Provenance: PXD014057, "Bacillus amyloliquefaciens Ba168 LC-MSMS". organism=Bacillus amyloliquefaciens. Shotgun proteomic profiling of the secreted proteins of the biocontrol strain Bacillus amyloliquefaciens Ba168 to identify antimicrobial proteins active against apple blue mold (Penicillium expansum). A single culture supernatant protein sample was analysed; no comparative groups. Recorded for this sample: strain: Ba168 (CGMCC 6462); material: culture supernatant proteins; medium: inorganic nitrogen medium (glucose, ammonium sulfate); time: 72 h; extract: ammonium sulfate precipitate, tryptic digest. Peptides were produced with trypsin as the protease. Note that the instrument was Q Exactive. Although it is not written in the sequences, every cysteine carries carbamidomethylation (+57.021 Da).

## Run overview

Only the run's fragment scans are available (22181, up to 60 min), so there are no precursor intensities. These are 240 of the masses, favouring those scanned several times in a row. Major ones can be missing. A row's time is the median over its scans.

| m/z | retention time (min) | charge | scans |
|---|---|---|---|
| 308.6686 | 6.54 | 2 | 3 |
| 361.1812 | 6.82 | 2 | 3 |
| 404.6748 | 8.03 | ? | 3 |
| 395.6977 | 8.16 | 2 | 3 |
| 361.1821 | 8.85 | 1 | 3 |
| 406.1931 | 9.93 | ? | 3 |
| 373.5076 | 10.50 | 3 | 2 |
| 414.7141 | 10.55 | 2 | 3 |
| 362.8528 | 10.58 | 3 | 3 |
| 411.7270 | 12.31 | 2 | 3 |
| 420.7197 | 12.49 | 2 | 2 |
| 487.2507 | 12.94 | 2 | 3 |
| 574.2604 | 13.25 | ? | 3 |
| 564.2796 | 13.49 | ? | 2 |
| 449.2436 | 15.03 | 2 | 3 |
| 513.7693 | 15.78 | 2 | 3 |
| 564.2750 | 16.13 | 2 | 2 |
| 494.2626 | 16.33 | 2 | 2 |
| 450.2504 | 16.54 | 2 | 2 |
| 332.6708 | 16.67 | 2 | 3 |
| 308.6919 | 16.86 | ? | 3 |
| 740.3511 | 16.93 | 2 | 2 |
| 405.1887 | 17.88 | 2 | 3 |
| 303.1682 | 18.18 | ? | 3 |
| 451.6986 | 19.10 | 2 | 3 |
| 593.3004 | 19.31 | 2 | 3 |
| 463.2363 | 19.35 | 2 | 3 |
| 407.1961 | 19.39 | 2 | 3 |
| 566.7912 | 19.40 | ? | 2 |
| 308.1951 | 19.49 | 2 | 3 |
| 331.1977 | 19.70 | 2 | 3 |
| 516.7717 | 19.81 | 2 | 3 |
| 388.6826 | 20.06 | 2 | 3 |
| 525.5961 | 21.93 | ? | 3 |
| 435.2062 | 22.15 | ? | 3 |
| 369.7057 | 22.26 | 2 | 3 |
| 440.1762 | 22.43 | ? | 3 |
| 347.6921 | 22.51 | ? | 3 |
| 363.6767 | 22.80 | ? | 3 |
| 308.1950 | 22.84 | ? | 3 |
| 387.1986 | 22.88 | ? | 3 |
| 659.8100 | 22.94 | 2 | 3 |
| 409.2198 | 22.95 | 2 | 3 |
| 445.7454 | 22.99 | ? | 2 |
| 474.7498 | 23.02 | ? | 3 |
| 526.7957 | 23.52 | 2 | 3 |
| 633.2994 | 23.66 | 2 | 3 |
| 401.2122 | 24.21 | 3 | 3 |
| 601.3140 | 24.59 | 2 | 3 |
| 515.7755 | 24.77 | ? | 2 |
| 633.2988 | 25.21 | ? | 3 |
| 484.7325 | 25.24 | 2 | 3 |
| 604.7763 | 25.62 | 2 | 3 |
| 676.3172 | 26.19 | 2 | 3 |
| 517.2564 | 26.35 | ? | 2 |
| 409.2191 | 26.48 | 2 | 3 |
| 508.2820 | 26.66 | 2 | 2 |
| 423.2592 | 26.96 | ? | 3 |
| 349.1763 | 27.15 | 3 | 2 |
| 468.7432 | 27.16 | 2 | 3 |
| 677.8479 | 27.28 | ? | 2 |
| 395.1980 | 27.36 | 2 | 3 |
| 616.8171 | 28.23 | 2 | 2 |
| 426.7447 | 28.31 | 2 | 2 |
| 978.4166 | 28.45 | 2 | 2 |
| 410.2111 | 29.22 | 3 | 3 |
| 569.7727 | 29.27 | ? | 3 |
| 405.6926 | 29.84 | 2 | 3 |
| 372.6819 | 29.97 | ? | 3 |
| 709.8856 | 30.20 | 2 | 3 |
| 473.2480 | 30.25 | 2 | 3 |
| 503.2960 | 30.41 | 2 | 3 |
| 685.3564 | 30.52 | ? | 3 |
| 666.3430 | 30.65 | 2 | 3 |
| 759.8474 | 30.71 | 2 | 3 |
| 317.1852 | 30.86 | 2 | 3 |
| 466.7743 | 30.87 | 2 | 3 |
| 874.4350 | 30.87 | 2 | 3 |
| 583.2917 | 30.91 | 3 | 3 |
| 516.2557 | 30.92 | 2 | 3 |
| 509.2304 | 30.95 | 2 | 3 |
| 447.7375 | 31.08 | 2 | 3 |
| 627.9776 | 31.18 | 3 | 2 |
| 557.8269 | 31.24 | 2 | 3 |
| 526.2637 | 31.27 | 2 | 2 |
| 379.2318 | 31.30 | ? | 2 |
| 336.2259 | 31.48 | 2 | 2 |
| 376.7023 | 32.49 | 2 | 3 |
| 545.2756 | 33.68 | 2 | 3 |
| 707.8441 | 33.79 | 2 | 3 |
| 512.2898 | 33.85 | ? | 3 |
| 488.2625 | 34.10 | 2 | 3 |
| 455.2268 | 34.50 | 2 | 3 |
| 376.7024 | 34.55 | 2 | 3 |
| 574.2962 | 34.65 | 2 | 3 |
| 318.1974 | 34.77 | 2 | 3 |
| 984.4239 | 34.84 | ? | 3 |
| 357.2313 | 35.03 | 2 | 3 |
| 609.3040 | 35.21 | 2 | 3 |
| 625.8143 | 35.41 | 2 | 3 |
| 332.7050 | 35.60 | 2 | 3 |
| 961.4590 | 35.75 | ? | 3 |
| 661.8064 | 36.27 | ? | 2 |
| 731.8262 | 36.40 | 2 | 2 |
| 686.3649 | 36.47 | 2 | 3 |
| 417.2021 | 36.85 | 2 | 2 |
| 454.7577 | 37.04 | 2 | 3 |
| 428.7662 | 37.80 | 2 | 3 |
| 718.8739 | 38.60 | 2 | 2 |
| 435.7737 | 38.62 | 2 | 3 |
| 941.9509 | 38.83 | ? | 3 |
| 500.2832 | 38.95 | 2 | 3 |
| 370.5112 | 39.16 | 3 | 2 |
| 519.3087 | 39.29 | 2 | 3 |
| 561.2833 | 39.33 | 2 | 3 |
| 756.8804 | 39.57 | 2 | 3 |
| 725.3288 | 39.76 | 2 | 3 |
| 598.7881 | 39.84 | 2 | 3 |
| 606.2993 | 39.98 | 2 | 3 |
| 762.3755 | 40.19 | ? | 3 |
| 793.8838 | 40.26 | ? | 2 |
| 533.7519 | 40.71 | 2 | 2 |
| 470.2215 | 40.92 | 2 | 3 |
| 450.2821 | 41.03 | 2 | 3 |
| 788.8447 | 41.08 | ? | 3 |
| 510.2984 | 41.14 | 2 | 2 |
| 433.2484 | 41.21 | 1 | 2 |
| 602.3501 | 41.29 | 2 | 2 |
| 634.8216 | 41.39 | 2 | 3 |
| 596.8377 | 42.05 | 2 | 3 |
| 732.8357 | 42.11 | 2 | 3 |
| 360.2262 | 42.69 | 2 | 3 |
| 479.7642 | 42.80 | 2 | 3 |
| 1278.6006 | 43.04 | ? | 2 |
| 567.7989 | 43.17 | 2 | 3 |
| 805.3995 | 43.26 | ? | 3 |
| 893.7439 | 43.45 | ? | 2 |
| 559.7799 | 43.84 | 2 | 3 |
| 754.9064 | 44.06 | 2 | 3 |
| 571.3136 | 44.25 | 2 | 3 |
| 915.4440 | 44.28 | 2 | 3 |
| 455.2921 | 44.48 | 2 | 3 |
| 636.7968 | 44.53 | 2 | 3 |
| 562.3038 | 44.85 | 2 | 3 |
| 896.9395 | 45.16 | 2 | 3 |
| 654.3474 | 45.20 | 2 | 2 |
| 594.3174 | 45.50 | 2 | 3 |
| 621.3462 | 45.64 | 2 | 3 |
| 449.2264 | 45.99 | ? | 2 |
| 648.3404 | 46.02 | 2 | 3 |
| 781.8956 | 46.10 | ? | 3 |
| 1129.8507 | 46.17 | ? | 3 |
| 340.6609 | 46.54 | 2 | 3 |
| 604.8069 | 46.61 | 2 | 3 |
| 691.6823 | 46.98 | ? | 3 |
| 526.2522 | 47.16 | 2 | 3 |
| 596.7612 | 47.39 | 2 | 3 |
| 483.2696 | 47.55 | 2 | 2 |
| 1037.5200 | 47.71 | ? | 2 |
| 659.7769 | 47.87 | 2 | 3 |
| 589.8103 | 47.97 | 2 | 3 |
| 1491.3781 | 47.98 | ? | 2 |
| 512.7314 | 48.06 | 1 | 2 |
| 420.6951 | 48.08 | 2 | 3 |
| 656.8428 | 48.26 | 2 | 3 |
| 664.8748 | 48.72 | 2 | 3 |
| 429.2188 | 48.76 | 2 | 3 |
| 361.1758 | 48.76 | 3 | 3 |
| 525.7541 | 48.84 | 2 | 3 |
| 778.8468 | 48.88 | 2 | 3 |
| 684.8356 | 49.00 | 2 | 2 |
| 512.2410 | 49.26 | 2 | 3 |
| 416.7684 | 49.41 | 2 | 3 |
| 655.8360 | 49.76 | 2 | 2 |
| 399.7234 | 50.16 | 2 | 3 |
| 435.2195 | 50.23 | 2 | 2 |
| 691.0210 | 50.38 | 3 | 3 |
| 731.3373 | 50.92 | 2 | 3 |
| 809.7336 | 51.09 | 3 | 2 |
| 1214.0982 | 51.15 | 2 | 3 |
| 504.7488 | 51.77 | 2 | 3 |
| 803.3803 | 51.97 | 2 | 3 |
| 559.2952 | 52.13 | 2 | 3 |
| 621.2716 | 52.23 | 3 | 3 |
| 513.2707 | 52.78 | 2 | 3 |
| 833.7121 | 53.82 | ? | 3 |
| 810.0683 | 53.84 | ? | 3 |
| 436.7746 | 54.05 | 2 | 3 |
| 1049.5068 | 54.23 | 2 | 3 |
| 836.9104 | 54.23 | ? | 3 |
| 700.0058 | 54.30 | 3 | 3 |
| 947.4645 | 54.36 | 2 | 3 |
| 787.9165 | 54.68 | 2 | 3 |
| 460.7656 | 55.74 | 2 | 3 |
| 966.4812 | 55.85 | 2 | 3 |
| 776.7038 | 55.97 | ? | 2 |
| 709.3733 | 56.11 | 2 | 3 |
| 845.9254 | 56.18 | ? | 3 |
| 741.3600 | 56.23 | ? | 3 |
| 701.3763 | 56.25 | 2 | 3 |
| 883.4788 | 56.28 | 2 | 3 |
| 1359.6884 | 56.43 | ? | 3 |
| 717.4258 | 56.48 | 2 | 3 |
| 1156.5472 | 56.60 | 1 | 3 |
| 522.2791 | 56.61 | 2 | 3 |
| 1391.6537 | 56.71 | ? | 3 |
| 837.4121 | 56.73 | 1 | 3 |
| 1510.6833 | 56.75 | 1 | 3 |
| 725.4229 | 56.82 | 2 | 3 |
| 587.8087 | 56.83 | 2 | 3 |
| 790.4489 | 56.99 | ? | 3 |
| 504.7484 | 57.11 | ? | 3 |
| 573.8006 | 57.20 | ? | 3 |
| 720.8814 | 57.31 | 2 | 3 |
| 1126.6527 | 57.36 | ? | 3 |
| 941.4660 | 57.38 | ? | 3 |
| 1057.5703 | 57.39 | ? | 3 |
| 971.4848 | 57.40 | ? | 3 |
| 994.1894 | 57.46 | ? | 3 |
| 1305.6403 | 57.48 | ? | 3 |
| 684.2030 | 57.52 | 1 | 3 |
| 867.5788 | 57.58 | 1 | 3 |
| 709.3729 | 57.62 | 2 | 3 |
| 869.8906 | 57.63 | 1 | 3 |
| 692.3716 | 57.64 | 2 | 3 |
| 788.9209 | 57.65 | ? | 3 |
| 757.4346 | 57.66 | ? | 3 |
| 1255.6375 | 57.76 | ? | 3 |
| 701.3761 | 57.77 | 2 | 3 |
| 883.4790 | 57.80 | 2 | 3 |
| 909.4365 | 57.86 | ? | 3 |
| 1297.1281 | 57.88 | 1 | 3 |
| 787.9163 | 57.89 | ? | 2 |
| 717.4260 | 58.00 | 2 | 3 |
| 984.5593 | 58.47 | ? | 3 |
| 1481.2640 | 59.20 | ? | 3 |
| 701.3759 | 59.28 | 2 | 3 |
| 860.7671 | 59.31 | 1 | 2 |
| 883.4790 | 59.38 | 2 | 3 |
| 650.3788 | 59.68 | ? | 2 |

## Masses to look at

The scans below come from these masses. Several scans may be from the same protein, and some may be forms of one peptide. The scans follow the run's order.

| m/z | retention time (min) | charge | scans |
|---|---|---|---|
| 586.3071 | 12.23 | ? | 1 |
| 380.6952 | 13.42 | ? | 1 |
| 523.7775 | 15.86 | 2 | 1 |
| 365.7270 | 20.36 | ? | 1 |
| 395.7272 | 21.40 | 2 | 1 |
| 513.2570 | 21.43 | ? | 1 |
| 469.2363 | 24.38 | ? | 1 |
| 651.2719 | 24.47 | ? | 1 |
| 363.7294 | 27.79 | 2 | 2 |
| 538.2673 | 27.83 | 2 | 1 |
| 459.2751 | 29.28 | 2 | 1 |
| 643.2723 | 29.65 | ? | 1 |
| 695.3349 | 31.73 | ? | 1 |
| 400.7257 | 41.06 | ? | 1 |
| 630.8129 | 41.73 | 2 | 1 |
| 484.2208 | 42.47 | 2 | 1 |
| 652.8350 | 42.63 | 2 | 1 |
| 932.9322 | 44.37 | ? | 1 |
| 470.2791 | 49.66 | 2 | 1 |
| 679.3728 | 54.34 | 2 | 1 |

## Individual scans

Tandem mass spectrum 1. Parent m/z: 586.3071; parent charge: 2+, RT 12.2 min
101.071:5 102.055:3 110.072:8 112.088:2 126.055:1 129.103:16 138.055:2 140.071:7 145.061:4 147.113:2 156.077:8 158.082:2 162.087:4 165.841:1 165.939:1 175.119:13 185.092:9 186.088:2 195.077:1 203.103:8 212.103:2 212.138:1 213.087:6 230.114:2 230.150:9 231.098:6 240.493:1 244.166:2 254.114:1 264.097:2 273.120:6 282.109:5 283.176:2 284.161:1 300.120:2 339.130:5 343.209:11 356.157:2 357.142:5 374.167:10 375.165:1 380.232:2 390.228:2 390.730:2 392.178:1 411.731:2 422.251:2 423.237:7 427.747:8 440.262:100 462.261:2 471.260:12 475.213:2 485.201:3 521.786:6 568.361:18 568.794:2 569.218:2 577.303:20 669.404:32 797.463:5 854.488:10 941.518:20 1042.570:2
Labelled peaks: immonium Q at 101.071, a1 at 102.055, immonium R-NH3 at 112.088, internal-SG at 145.061, y1 at 175.119, internal-GQ at 186.088, a2 at 203.103, internal-QT-H2O at 212.103, internal-TK-H2O at 212.138, b2-H2O at 213.087, internal-QT at 230.114, internal-TK at 230.150, b2 at 231.098, internal-SGQ at 273.120, b3-H2O at 300.120, y3 at 343.209, b4-H2O at 357.142, internal-TSGQ at 374.167, y7-H2O^2 at 390.228, y7-H2O^2 iso1 at 390.730, y4-H2O at 422.251, y4-NH3 at 423.237, y8^2 at 427.747, y4 at 440.262, y9-H2O^2 at 462.261, y9^2 at 471.260, b5-H2O at 485.201, y10^2 at 521.786, y5 at 568.361, precursor-H2O^2 at 577.303, y6 at 669.404, y7 at 797.463, y8 at 854.488, y9 at 941.518, y10 at 1042.570
Putative peptide: ETSGQTKPPAR - 0.99
From: DNA topoisomerase 3 (topB, A0A9Q3LIM4)

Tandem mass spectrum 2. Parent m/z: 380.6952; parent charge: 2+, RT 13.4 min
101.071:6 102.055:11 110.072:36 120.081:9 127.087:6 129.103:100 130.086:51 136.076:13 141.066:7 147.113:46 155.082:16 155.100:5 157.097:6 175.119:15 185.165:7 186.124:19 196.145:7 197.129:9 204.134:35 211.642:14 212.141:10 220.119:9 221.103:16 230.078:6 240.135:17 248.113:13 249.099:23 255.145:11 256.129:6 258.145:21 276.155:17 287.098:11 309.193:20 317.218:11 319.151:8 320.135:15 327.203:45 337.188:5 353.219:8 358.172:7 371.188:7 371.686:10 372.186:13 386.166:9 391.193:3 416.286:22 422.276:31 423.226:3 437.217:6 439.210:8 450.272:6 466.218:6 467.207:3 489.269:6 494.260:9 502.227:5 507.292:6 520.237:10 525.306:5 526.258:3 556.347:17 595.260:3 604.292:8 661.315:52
Labelled peaks: immonium E at 102.055, a2 at 129.103, y1-NH3 at 130.086, y1 at 147.113, b2 at 157.097, y2-H2O at 258.145, y2 at 276.155, internal-GDN at 287.098, a4 at 358.172, precursor-H2O^2 at 371.686, precursor-NH3^2 at 372.186, b4 at 386.166, y4 at 489.269, y5 at 604.292, y6 at 661.315
Putative peptide: VGDNVEK - 0.99
From: Pyrimidine-nucleoside phosphorylase (PV946_07795, A0AAP3YDE4)

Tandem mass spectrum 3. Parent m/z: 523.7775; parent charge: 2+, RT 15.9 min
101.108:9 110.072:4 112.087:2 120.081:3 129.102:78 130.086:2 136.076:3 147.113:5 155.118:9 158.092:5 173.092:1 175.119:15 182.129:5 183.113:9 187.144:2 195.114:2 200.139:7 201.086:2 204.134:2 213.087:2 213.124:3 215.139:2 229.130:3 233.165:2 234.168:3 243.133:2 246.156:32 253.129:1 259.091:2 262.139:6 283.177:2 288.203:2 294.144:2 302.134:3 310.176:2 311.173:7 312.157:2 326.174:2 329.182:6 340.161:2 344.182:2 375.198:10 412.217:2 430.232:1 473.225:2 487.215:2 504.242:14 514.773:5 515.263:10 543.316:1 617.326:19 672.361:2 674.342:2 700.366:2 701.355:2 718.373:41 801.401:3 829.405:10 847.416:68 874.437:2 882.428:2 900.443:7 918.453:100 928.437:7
Labelled peaks: a1 at 101.108, immonium R-NH3 at 112.087, y1-NH3 at 158.092, internal-AE-CO at 173.092, y1 at 175.119, b2-H2O at 182.129, b2-NH3 at 183.113, internal-TL-CO at 187.144, b2 at 200.139, internal-AE at 201.086, internal-TL at 215.139, y2-NH3 at 229.130, internal-LE at 243.133, y2 at 246.156, internal-EE at 259.091, internal-AET at 302.134, b3-H2O at 311.173, b3-NH3 at 312.157, internal-ETL-H2O at 326.174, b3 at 329.182, internal-ETL at 344.182, y3 at 375.198, b4-H2O at 412.217, b4 at 430.232, internal-ETLE at 473.225, y4-NH3 at 487.215, y4 at 504.242, precursor-H2O^2 at 514.773, precursor-NH3^2 at 515.263, b5 at 543.316, y5 at 617.326, b6 at 672.361, y6-H2O at 700.366, y6 at 718.373, b7 at 801.401, y7-H2O at 829.405, y7 at 847.416, y8-H2O at 900.443, y8 at 918.453
Putative peptide: KAETLEEAR - 0.99
From: Pyrimidine-nucleoside phosphorylase (PV946_07795, A0AAP3YDE4)

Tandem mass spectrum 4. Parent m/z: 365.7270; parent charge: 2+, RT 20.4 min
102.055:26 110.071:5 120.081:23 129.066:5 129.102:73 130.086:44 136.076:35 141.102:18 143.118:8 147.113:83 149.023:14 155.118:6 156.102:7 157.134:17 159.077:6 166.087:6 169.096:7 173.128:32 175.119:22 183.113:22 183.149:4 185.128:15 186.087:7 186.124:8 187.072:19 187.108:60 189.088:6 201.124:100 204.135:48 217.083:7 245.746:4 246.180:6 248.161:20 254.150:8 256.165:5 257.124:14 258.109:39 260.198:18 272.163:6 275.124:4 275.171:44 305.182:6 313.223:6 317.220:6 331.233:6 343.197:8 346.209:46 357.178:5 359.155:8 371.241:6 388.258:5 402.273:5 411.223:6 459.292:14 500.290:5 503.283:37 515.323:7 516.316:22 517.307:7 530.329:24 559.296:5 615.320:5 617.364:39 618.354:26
Labelled peaks: internal-AG at 129.066, y1-H2O at 129.102, y1-NH3 at 130.086, y1 at 147.113, internal-AI-CO at 157.134, internal-SA at 159.077, a2 at 173.128, b2-H2O at 183.113, internal-AI at 185.128, y2-H2O at 186.124, y2-NH3 at 187.108, b2 at 201.124, y2 at 204.135, b3-H2O at 254.150, internal-AIA at 256.165, b3 at 272.163, y3 at 275.171, internal-SAIA at 343.197, y4 at 346.209, y5 at 459.292, y6 at 530.329, y7 at 617.364
Putative peptide: LSAIAAGK - 0.99
From: DNA topoisomerase 3 (topB, A0A9Q3LIM4)

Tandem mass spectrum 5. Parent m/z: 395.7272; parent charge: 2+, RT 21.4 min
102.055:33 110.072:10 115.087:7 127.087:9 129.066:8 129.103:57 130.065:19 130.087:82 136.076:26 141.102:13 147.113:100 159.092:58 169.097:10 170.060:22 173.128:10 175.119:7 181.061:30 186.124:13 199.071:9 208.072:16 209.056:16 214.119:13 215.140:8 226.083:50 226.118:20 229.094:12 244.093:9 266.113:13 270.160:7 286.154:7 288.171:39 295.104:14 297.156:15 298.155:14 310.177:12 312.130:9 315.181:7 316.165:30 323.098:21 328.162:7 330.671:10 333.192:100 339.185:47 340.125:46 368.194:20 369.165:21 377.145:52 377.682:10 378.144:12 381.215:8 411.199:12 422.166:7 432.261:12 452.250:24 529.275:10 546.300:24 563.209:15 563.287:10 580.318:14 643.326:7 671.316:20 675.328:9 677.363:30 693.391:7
Labelled peaks: y1-H2O at 129.103, y1-NH3 at 130.087, immonium Y at 136.076, y1 at 147.113, internal-PQA at 297.156, y2 at 310.177, y6-NH3^2 at 330.671, y6^2 at 339.185, internal-PQAA at 368.194, y3 at 381.215, y4 at 452.250, y5-NH3 at 563.287, y6 at 677.363
Putative peptide: LPQAAYK - 0.95
From: Pyrimidine-nucleoside phosphorylase (PV946_07795, A0AAP3YDE4)

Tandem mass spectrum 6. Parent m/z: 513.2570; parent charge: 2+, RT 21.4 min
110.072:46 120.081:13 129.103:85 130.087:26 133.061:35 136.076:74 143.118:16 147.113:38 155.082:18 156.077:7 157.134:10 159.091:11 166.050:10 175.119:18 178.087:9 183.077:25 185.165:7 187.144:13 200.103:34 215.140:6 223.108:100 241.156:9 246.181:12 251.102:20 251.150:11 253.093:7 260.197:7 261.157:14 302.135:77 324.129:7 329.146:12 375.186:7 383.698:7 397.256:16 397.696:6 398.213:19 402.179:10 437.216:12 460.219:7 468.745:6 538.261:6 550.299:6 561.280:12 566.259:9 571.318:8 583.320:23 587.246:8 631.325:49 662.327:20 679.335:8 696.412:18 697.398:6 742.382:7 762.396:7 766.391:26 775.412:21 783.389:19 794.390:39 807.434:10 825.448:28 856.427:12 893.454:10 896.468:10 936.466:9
Labelled peaks: immonium H at 110.072, y1-H2O at 129.103, y1-NH3 at 130.087, immonium Y at 136.076, y1 at 147.113, a2 at 223.108, b2 at 251.102, y2 at 261.157, y3 at 398.213, internal-TYH at 402.179, y4 at 561.280, y5 at 662.327, y6 at 775.412
Putative peptide: SYLTYHNK - 0.95
From: Bacillomycin D synthetase C (bmyC, H9TE62)

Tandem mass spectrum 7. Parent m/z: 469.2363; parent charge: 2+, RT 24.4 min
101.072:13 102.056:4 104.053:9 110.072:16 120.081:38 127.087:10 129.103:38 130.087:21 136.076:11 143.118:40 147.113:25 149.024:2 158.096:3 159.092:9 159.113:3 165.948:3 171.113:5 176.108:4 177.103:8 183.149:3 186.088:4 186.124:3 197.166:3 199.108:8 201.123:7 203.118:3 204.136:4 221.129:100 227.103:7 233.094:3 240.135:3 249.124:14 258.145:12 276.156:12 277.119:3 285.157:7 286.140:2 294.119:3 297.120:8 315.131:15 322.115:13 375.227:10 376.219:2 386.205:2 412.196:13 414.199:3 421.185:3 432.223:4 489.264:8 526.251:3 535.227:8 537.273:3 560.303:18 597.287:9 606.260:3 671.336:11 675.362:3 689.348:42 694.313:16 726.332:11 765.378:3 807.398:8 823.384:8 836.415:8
Labelled peaks: immonium E at 102.056, immonium F at 120.081, y1-H2O at 129.103, y1-NH3 at 130.087, y1 at 147.113, internal-AN at 186.088, a2 at 221.129, b2 at 249.124, y2-H2O at 258.145, y2 at 276.156, internal-FE at 277.119, internal-ANV at 285.157, internal-EAN-H2O at 297.120, internal-EAN at 315.131, y3 at 375.227, internal-EANV at 414.199, y4 at 489.264, y5 at 560.303, y6-H2O at 671.336, y6 at 689.348, y7 at 836.415
Putative peptide: TFEANVEK - 0.99
From: Phage portal protein (BKP66_03105, A0A0D7XMH1)

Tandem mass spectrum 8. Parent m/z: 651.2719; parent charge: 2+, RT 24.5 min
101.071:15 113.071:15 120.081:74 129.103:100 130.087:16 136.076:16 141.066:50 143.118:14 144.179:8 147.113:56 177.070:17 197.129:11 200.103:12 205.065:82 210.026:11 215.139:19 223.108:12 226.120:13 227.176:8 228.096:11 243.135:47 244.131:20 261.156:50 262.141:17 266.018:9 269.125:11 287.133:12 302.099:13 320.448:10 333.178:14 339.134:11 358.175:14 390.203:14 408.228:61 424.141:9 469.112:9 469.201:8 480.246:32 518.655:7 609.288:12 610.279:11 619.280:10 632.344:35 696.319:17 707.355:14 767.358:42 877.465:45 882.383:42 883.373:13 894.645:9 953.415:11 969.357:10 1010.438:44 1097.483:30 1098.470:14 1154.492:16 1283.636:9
Labelled peaks: immonium F at 120.081, y1-H2O at 129.103, y1-NH3 at 130.087, b2-CH4SO at 141.066, y1 at 147.113, a2 at 177.070, b2 at 205.065, b3-CH4SO at 228.096, y2-H2O at 244.131, y2 at 262.141, y3 at 333.178, y4 at 480.246, y5 at 609.288, y6 at 696.319, y7 at 767.358, y8 at 882.383, y9 at 953.415, b10 at 969.357, y10 at 1010.438, y11 at 1097.483, y12 at 1154.492
Putative peptide: M(+15.99)GSGADASEFADK - 0.99
From: NADH dehydrogenase (ahpF, A0AAP3YDL0)

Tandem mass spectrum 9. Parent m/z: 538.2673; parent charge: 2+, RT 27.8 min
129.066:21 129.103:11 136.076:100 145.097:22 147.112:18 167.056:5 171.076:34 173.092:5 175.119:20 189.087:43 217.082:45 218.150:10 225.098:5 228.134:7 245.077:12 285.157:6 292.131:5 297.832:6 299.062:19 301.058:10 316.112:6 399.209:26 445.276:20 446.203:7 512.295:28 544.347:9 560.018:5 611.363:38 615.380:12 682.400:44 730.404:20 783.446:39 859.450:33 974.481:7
Labelled peaks: y1-H2O at 129.103, y1 at 147.112, a2 at 189.087, b2 at 217.082, y2 at 218.150, internal-AVN at 285.157, internal-EDA at 316.112, y4 at 445.276, y5 at 544.347, y6 at 615.380, y7 at 730.404, y8 at 859.450, y9 at 974.481
Putative peptide: TDEDAVNLAK - 0.99
From: Pyrimidine-nucleoside phosphorylase (PV946_07795, A0AAP3YDE4)
Probable second peptide in the scan: AGYTAVISHR (2+), giving b2 at 129.066, y1 at 175.119, b3 at 292.131, y3 at 399.209, y4 at 512.295, y5 at 611.363, y6 at 682.400, y7 at 783.446

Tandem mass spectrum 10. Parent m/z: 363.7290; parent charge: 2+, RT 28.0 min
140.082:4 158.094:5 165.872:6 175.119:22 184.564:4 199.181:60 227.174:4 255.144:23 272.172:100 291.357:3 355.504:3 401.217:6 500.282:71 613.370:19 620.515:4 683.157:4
Labelled peaks: a2 at 199.181, b2 at 227.174, y6 at 500.282, y7 at 613.370
Putative peptide: LIGPGAAK - 0.55
From: YngF protein (yngF, Q70JY2), if the peptide is right

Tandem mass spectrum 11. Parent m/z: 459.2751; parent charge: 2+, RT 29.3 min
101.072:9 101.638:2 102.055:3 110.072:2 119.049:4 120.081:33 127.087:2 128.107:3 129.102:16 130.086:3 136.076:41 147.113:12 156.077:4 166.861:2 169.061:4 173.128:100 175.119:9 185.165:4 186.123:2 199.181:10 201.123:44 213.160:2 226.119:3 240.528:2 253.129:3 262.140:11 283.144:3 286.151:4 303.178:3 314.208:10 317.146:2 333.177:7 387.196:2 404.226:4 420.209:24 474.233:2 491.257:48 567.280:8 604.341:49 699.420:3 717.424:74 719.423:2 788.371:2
Labelled peaks: a2 at 173.128, y1 at 175.119, internal-VI-CO at 185.165, b2 at 201.123, internal-VI at 213.160, y3-NH3 at 286.151, y3 at 303.178, b3 at 314.208, internal-STGA at 317.146, y4-NH3 at 387.196, y4 at 404.226, y5-NH3 at 474.233, y5 at 491.257, y6 at 604.341, y7-H2O at 699.420, y7 at 717.424
Putative peptide: TVILSTGAR - 0.99
From: NADH dehydrogenase (ahpF, A0AAP3YDL0)

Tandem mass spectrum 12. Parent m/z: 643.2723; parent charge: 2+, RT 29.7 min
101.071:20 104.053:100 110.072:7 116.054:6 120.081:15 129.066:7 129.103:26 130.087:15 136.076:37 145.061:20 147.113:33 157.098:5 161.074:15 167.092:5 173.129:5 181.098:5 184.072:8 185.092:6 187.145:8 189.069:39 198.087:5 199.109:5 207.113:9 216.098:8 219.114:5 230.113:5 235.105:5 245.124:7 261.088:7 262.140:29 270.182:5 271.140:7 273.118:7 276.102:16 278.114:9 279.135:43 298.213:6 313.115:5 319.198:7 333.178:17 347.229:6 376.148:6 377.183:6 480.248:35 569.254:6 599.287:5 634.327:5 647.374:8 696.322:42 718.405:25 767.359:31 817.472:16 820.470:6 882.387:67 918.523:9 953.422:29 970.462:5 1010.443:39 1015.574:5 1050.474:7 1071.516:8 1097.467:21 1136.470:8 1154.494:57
Compared with scan 8, this peptide measures about 16.00 Da lighter. The peaks in common include scan 8's y3, y4, y6, y7, y8, y9, y10 and y12. Moved by the same mass: scan 8's b2 to 189.069.
Labelled peaks: internal-GA-CO at 101.071, immonium M at 104.053, immonium F at 120.081, internal-GA at 129.066, y1-H2O at 129.103, y1-NH3 at 130.087, internal-GS at 145.061, y1 at 147.113, a2 at 161.074, b2 at 189.069, internal-SGA-H2O at 198.087, internal-SGA at 216.098, internal-FA at 219.114, y2 at 262.140, internal-GSGA at 273.118, b3 at 276.102, y3 at 333.178, y4 at 480.248, y6 at 696.322, y7 at 767.359, y8 at 882.387, y9 at 953.422, y10 at 1010.443, y12 at 1154.494
Putative peptide: MGSGADASEFADK - 0.99
From: NADH dehydrogenase (ahpF, A0AAP3YDL0)

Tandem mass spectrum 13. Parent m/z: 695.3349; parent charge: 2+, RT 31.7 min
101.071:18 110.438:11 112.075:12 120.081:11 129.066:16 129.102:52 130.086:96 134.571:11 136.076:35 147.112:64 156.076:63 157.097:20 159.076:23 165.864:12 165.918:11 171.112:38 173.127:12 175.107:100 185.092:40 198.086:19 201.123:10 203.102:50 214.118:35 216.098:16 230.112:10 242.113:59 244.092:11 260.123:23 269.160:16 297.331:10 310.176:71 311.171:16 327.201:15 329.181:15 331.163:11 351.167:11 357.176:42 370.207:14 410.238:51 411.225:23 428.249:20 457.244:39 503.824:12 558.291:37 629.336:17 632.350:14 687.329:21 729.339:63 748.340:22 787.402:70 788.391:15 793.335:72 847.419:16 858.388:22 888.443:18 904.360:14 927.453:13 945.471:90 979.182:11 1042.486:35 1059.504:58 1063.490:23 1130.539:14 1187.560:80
Labelled peaks: internal-GA-CO at 101.071, immonium F at 120.081, internal-GA at 129.066, y1-H2O at 129.102, y1-NH3 at 130.086, immonium Y at 136.076, y1 at 147.112, internal-TG at 159.076, a2 at 175.107, b2-H2O at 185.092, internal-GTG-H2O at 198.086, b2 at 203.102, internal-GTG at 216.098, internal-TGA at 230.112, b3-H2O at 242.113, b3 at 260.123, y2 at 310.176, b4 at 331.163, y3 at 457.244, y4 at 558.291, y5 at 629.336, y7 at 787.402, y8 at 888.443, y9-H2O at 927.453, y9 at 945.471, y10-NH3 at 1042.486, y10 at 1059.504, y11 at 1130.539, y12 at 1187.560
Putative peptide: TTGANGTGTATFYK - 0.99
From: Phage portal protein (BKP66_03105, A0A0D7XMH1)

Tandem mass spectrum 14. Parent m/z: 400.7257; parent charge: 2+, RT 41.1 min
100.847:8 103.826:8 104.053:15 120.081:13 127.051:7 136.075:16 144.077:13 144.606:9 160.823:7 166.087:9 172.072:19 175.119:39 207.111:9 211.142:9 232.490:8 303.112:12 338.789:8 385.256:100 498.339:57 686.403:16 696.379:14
Labelled peaks: immonium M at 104.053, a2 at 144.077, b2 at 172.072, y1 at 175.119, internal-LP at 211.142, b3 at 303.112, y3 at 385.256, y4 at 498.339, y6 at 686.403
Putative peptide: NGMLPIR - 0.99
From: 3-isopropylmalate dehydratase small subunit (leuD, A0A9Q3LGJ5)

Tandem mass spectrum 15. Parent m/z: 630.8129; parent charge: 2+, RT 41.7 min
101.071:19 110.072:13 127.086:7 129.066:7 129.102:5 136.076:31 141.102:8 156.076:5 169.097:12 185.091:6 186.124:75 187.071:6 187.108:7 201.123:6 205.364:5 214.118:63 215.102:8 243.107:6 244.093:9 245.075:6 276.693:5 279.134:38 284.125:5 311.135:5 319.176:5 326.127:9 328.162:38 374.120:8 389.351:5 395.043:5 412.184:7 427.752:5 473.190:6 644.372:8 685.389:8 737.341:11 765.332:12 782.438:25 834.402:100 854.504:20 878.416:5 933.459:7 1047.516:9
Labelled peaks: immonium Q at 101.071, y1-H2O at 129.102, a2 at 186.124, internal-GE at 187.071, b2 at 214.118, internal-PGE at 284.125, b3-NH3 at 311.135, b3 at 328.162, internal-PGEQ at 412.184, y6 at 737.341, y7 at 834.402, y8 at 933.459, y9 at 1047.516
Putative peptide: NVNVPGEQEFK - 0.90
From: NADH dehydrogenase (ahpF, A0AAP3YDL0)

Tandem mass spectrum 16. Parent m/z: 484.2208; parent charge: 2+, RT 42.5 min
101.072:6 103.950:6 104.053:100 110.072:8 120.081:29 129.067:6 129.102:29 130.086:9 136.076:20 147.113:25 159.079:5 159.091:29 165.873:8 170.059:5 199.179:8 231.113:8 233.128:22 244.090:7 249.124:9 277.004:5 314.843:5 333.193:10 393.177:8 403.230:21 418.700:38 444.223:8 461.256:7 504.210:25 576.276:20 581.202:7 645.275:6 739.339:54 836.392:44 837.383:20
Labelled peaks: immonium Q at 101.072, immonium M at 104.053, y1-H2O at 129.102, y1-NH3 at 130.086, immonium Y at 136.076, y1 at 147.113, immonium W at 159.091, internal-DQ at 244.090, y2 at 333.193, y6^2 at 418.700, y3-NH3 at 444.223, internal-PYDQ at 504.210, y4 at 576.276, y5 at 739.339, y6 at 836.392
Putative peptide: MPYDQWK - 0.99
From: 3-isopropylmalate dehydratase small subunit (leuD, A0A9Q3LGJ5)

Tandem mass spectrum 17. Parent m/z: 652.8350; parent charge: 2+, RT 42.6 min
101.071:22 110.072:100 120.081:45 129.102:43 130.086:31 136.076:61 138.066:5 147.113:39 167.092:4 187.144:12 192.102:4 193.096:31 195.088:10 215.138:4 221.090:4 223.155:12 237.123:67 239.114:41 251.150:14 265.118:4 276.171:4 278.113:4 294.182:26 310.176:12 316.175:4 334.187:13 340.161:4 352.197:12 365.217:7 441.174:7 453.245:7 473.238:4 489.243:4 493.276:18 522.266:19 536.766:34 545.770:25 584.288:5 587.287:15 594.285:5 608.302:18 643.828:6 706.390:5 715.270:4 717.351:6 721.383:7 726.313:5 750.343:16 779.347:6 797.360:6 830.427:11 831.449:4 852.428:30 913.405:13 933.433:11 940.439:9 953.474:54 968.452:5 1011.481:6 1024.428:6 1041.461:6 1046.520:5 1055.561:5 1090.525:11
Labelled peaks: immonium H at 110.072, immonium F at 120.081, y1-H2O at 129.102, y1-NH3 at 130.086, y1 at 147.113, a2 at 187.144, b2 at 215.138, internal-TH at 239.114, y2-H2O at 276.171, y2 at 294.182, b3-H2O at 334.187, internal-THT at 340.161, b3 at 352.197, y3 at 365.217, b4 at 453.245, y5 at 493.276, y10-H2O^2 at 536.766, y10^2 at 545.770, b5 at 584.288, y11-H2O^2 at 587.287, y6 at 608.302, precursor-H2O^2 at 643.828, y7 at 721.383, y8 at 852.428, y9 at 953.474, b10 at 1011.481, y10 at 1090.525
Putative peptide: ITHTMIDGAAFK - 0.99
From: NADH dehydrogenase (ahpF, A0AAP3YDL0)

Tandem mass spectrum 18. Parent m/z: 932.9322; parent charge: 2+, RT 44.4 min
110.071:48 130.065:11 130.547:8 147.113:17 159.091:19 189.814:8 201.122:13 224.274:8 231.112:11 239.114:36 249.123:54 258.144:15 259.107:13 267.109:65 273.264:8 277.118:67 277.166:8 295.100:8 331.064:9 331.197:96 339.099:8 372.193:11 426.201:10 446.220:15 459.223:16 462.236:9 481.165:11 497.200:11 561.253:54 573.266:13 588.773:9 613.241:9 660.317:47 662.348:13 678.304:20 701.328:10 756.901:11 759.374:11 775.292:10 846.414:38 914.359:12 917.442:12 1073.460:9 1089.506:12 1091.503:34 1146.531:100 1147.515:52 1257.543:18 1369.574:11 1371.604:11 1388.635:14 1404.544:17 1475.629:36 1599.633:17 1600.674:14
Labelled peaks: y1 at 147.113, internal-LS at 201.122, a2 at 249.123, internal-ASV at 258.144, b2-H2O at 259.107, b2 at 277.118, y3 at 331.197, b3-H2O at 372.193, y4 at 446.220, b4-H2O at 459.223, internal-FLSN at 462.236, y5 at 561.253, b5-H2O at 573.266, y6 at 660.317, b6-H2O at 701.328, y7 at 759.374, y8 at 846.414, y9 at 917.442, y11 at 1089.506, y12 at 1146.531, y13-NH3 at 1257.543, y14-NH3 at 1371.604, y14 at 1388.635
Putative peptide: EFLSNQGGDASVVDDPSK - 0.99
From: Pyrimidine-nucleoside phosphorylase (PV946_07795, A0AAP3YDE4)

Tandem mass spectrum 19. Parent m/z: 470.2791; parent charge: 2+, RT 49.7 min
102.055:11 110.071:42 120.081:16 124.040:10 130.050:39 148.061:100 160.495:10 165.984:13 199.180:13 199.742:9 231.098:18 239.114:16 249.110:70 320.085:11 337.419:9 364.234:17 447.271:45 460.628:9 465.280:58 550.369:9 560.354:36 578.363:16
Labelled peaks: immonium E at 102.055, immonium H at 110.071, y1-H2O at 130.050, y1 at 148.061, a2 at 199.180, y2-H2O at 231.098, internal-HT at 239.114, y2 at 249.110, b3 at 364.234, b4-H2O at 447.271, b4 at 465.280, a5 at 550.369, b5-H2O at 560.354, b5 at 578.363
Putative peptide: LIHTLITE - 0.99
From: Pyrimidine-nucleoside phosphorylase (PV946_07795, A0AAP3YDE4)

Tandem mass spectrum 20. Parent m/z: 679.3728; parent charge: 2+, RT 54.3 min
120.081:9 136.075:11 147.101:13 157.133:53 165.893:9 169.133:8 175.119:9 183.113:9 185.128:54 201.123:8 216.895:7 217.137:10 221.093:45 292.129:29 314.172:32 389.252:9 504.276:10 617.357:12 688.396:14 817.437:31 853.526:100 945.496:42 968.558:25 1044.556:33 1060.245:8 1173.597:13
Labelled peaks: a2 at 157.133, y1 at 175.119, b2 at 185.128, b3 at 314.172, y3 at 389.252, y4 at 504.276, y5 at 617.357, y6 at 688.396, y7 at 817.437, y8 at 945.496, y9 at 1044.556, y10 at 1173.597
Putative peptide: ALEVQEAIDTLR - 0.99
From: Pyrimidine-nucleoside phosphorylase (PV946_07795, A0AAP3YDE4)

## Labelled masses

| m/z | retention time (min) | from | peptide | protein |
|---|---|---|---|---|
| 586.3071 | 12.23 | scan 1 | ETSGQTKPPAR | topB |
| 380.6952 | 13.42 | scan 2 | VGDNVEK | Pyrimidine-nucleoside phosphorylase (A0AAP3YDE4) |
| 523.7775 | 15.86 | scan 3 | KAETLEEAR | Pyrimidine-nucleoside phosphorylase (A0AAP3YDE4) |
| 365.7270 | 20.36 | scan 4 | LSAIAAGK | topB |
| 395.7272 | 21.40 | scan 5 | LPQAAYK | Pyrimidine-nucleoside phosphorylase (A0AAP3YDE4) |
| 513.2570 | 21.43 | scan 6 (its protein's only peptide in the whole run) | SYLTYHNK | bmyC (rests on one peptide) |
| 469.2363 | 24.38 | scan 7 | TFEANVEK | Phage portal protein (A0A0D7XMH1) |
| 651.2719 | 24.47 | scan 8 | M(+15.99)GSGADASEFADK | ahpF |
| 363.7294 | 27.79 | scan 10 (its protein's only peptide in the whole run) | LIGPGAAK (uncertain) | yngF, if the peptide is right (rests on one peptide) |
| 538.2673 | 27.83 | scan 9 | TDEDAVNLAK | Pyrimidine-nucleoside phosphorylase (A0AAP3YDE4) |
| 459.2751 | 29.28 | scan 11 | TVILSTGAR | ahpF |
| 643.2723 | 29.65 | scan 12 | MGSGADASEFADK | ahpF |
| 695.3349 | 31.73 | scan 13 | TTGANGTGTATFYK | Phage portal protein (A0A0D7XMH1) |
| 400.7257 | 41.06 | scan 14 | NGMLPIR | leuD |
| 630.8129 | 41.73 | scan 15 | NVNVPGEQEFK | ahpF |
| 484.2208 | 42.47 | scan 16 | MPYDQWK | leuD |
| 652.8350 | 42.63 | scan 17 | ITHTMIDGAAFK | ahpF |
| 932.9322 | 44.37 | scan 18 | EFLSNQGGDASVVDDPSK | Pyrimidine-nucleoside phosphorylase (A0AAP3YDE4) |
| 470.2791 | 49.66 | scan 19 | LIHTLITE | Pyrimidine-nucleoside phosphorylase (A0AAP3YDE4) |
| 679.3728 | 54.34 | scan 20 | ALEVQEAIDTLR | Pyrimidine-nucleoside phosphorylase (A0AAP3YDE4) |

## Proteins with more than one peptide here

- Scans 1 and 4: 2 peptides of DNA topoisomerase 3 (topB, A0A9Q3LIM4). These scans cover residues 468-478 and 568-575 of its 728 residues.
- Scans 2, 3, 5, 9, 18, 19 and 20: 7 peptides of Pyrimidine-nucleoside phosphorylase (PV946_07795, A0AAP3YDE4). These scans cover residues 210-219, 250-261, 285-293, 311-335, 384-390 and 426-433 of its 433 residues.
- Scans 7 and 13: 2 peptides of Phage portal protein (BKP66_03105, A0A0D7XMH1). These scans cover residues 28-35 and 52-65 of its 147 residues.
- Scans 8, 11, 12, 15 and 17: 4 peptides of NADH dehydrogenase (ahpF, A0AAP3YDL0). These scans cover residues 148-159, 194-206, 309-317 and 320-330 of its 509 residues.
- Scans 14 and 16: 2 peptides of 3-isopropylmalate dehydratase small subunit (leuD, A0A9Q3LGJ5). These scans cover residues 114-127 of its 199 residues.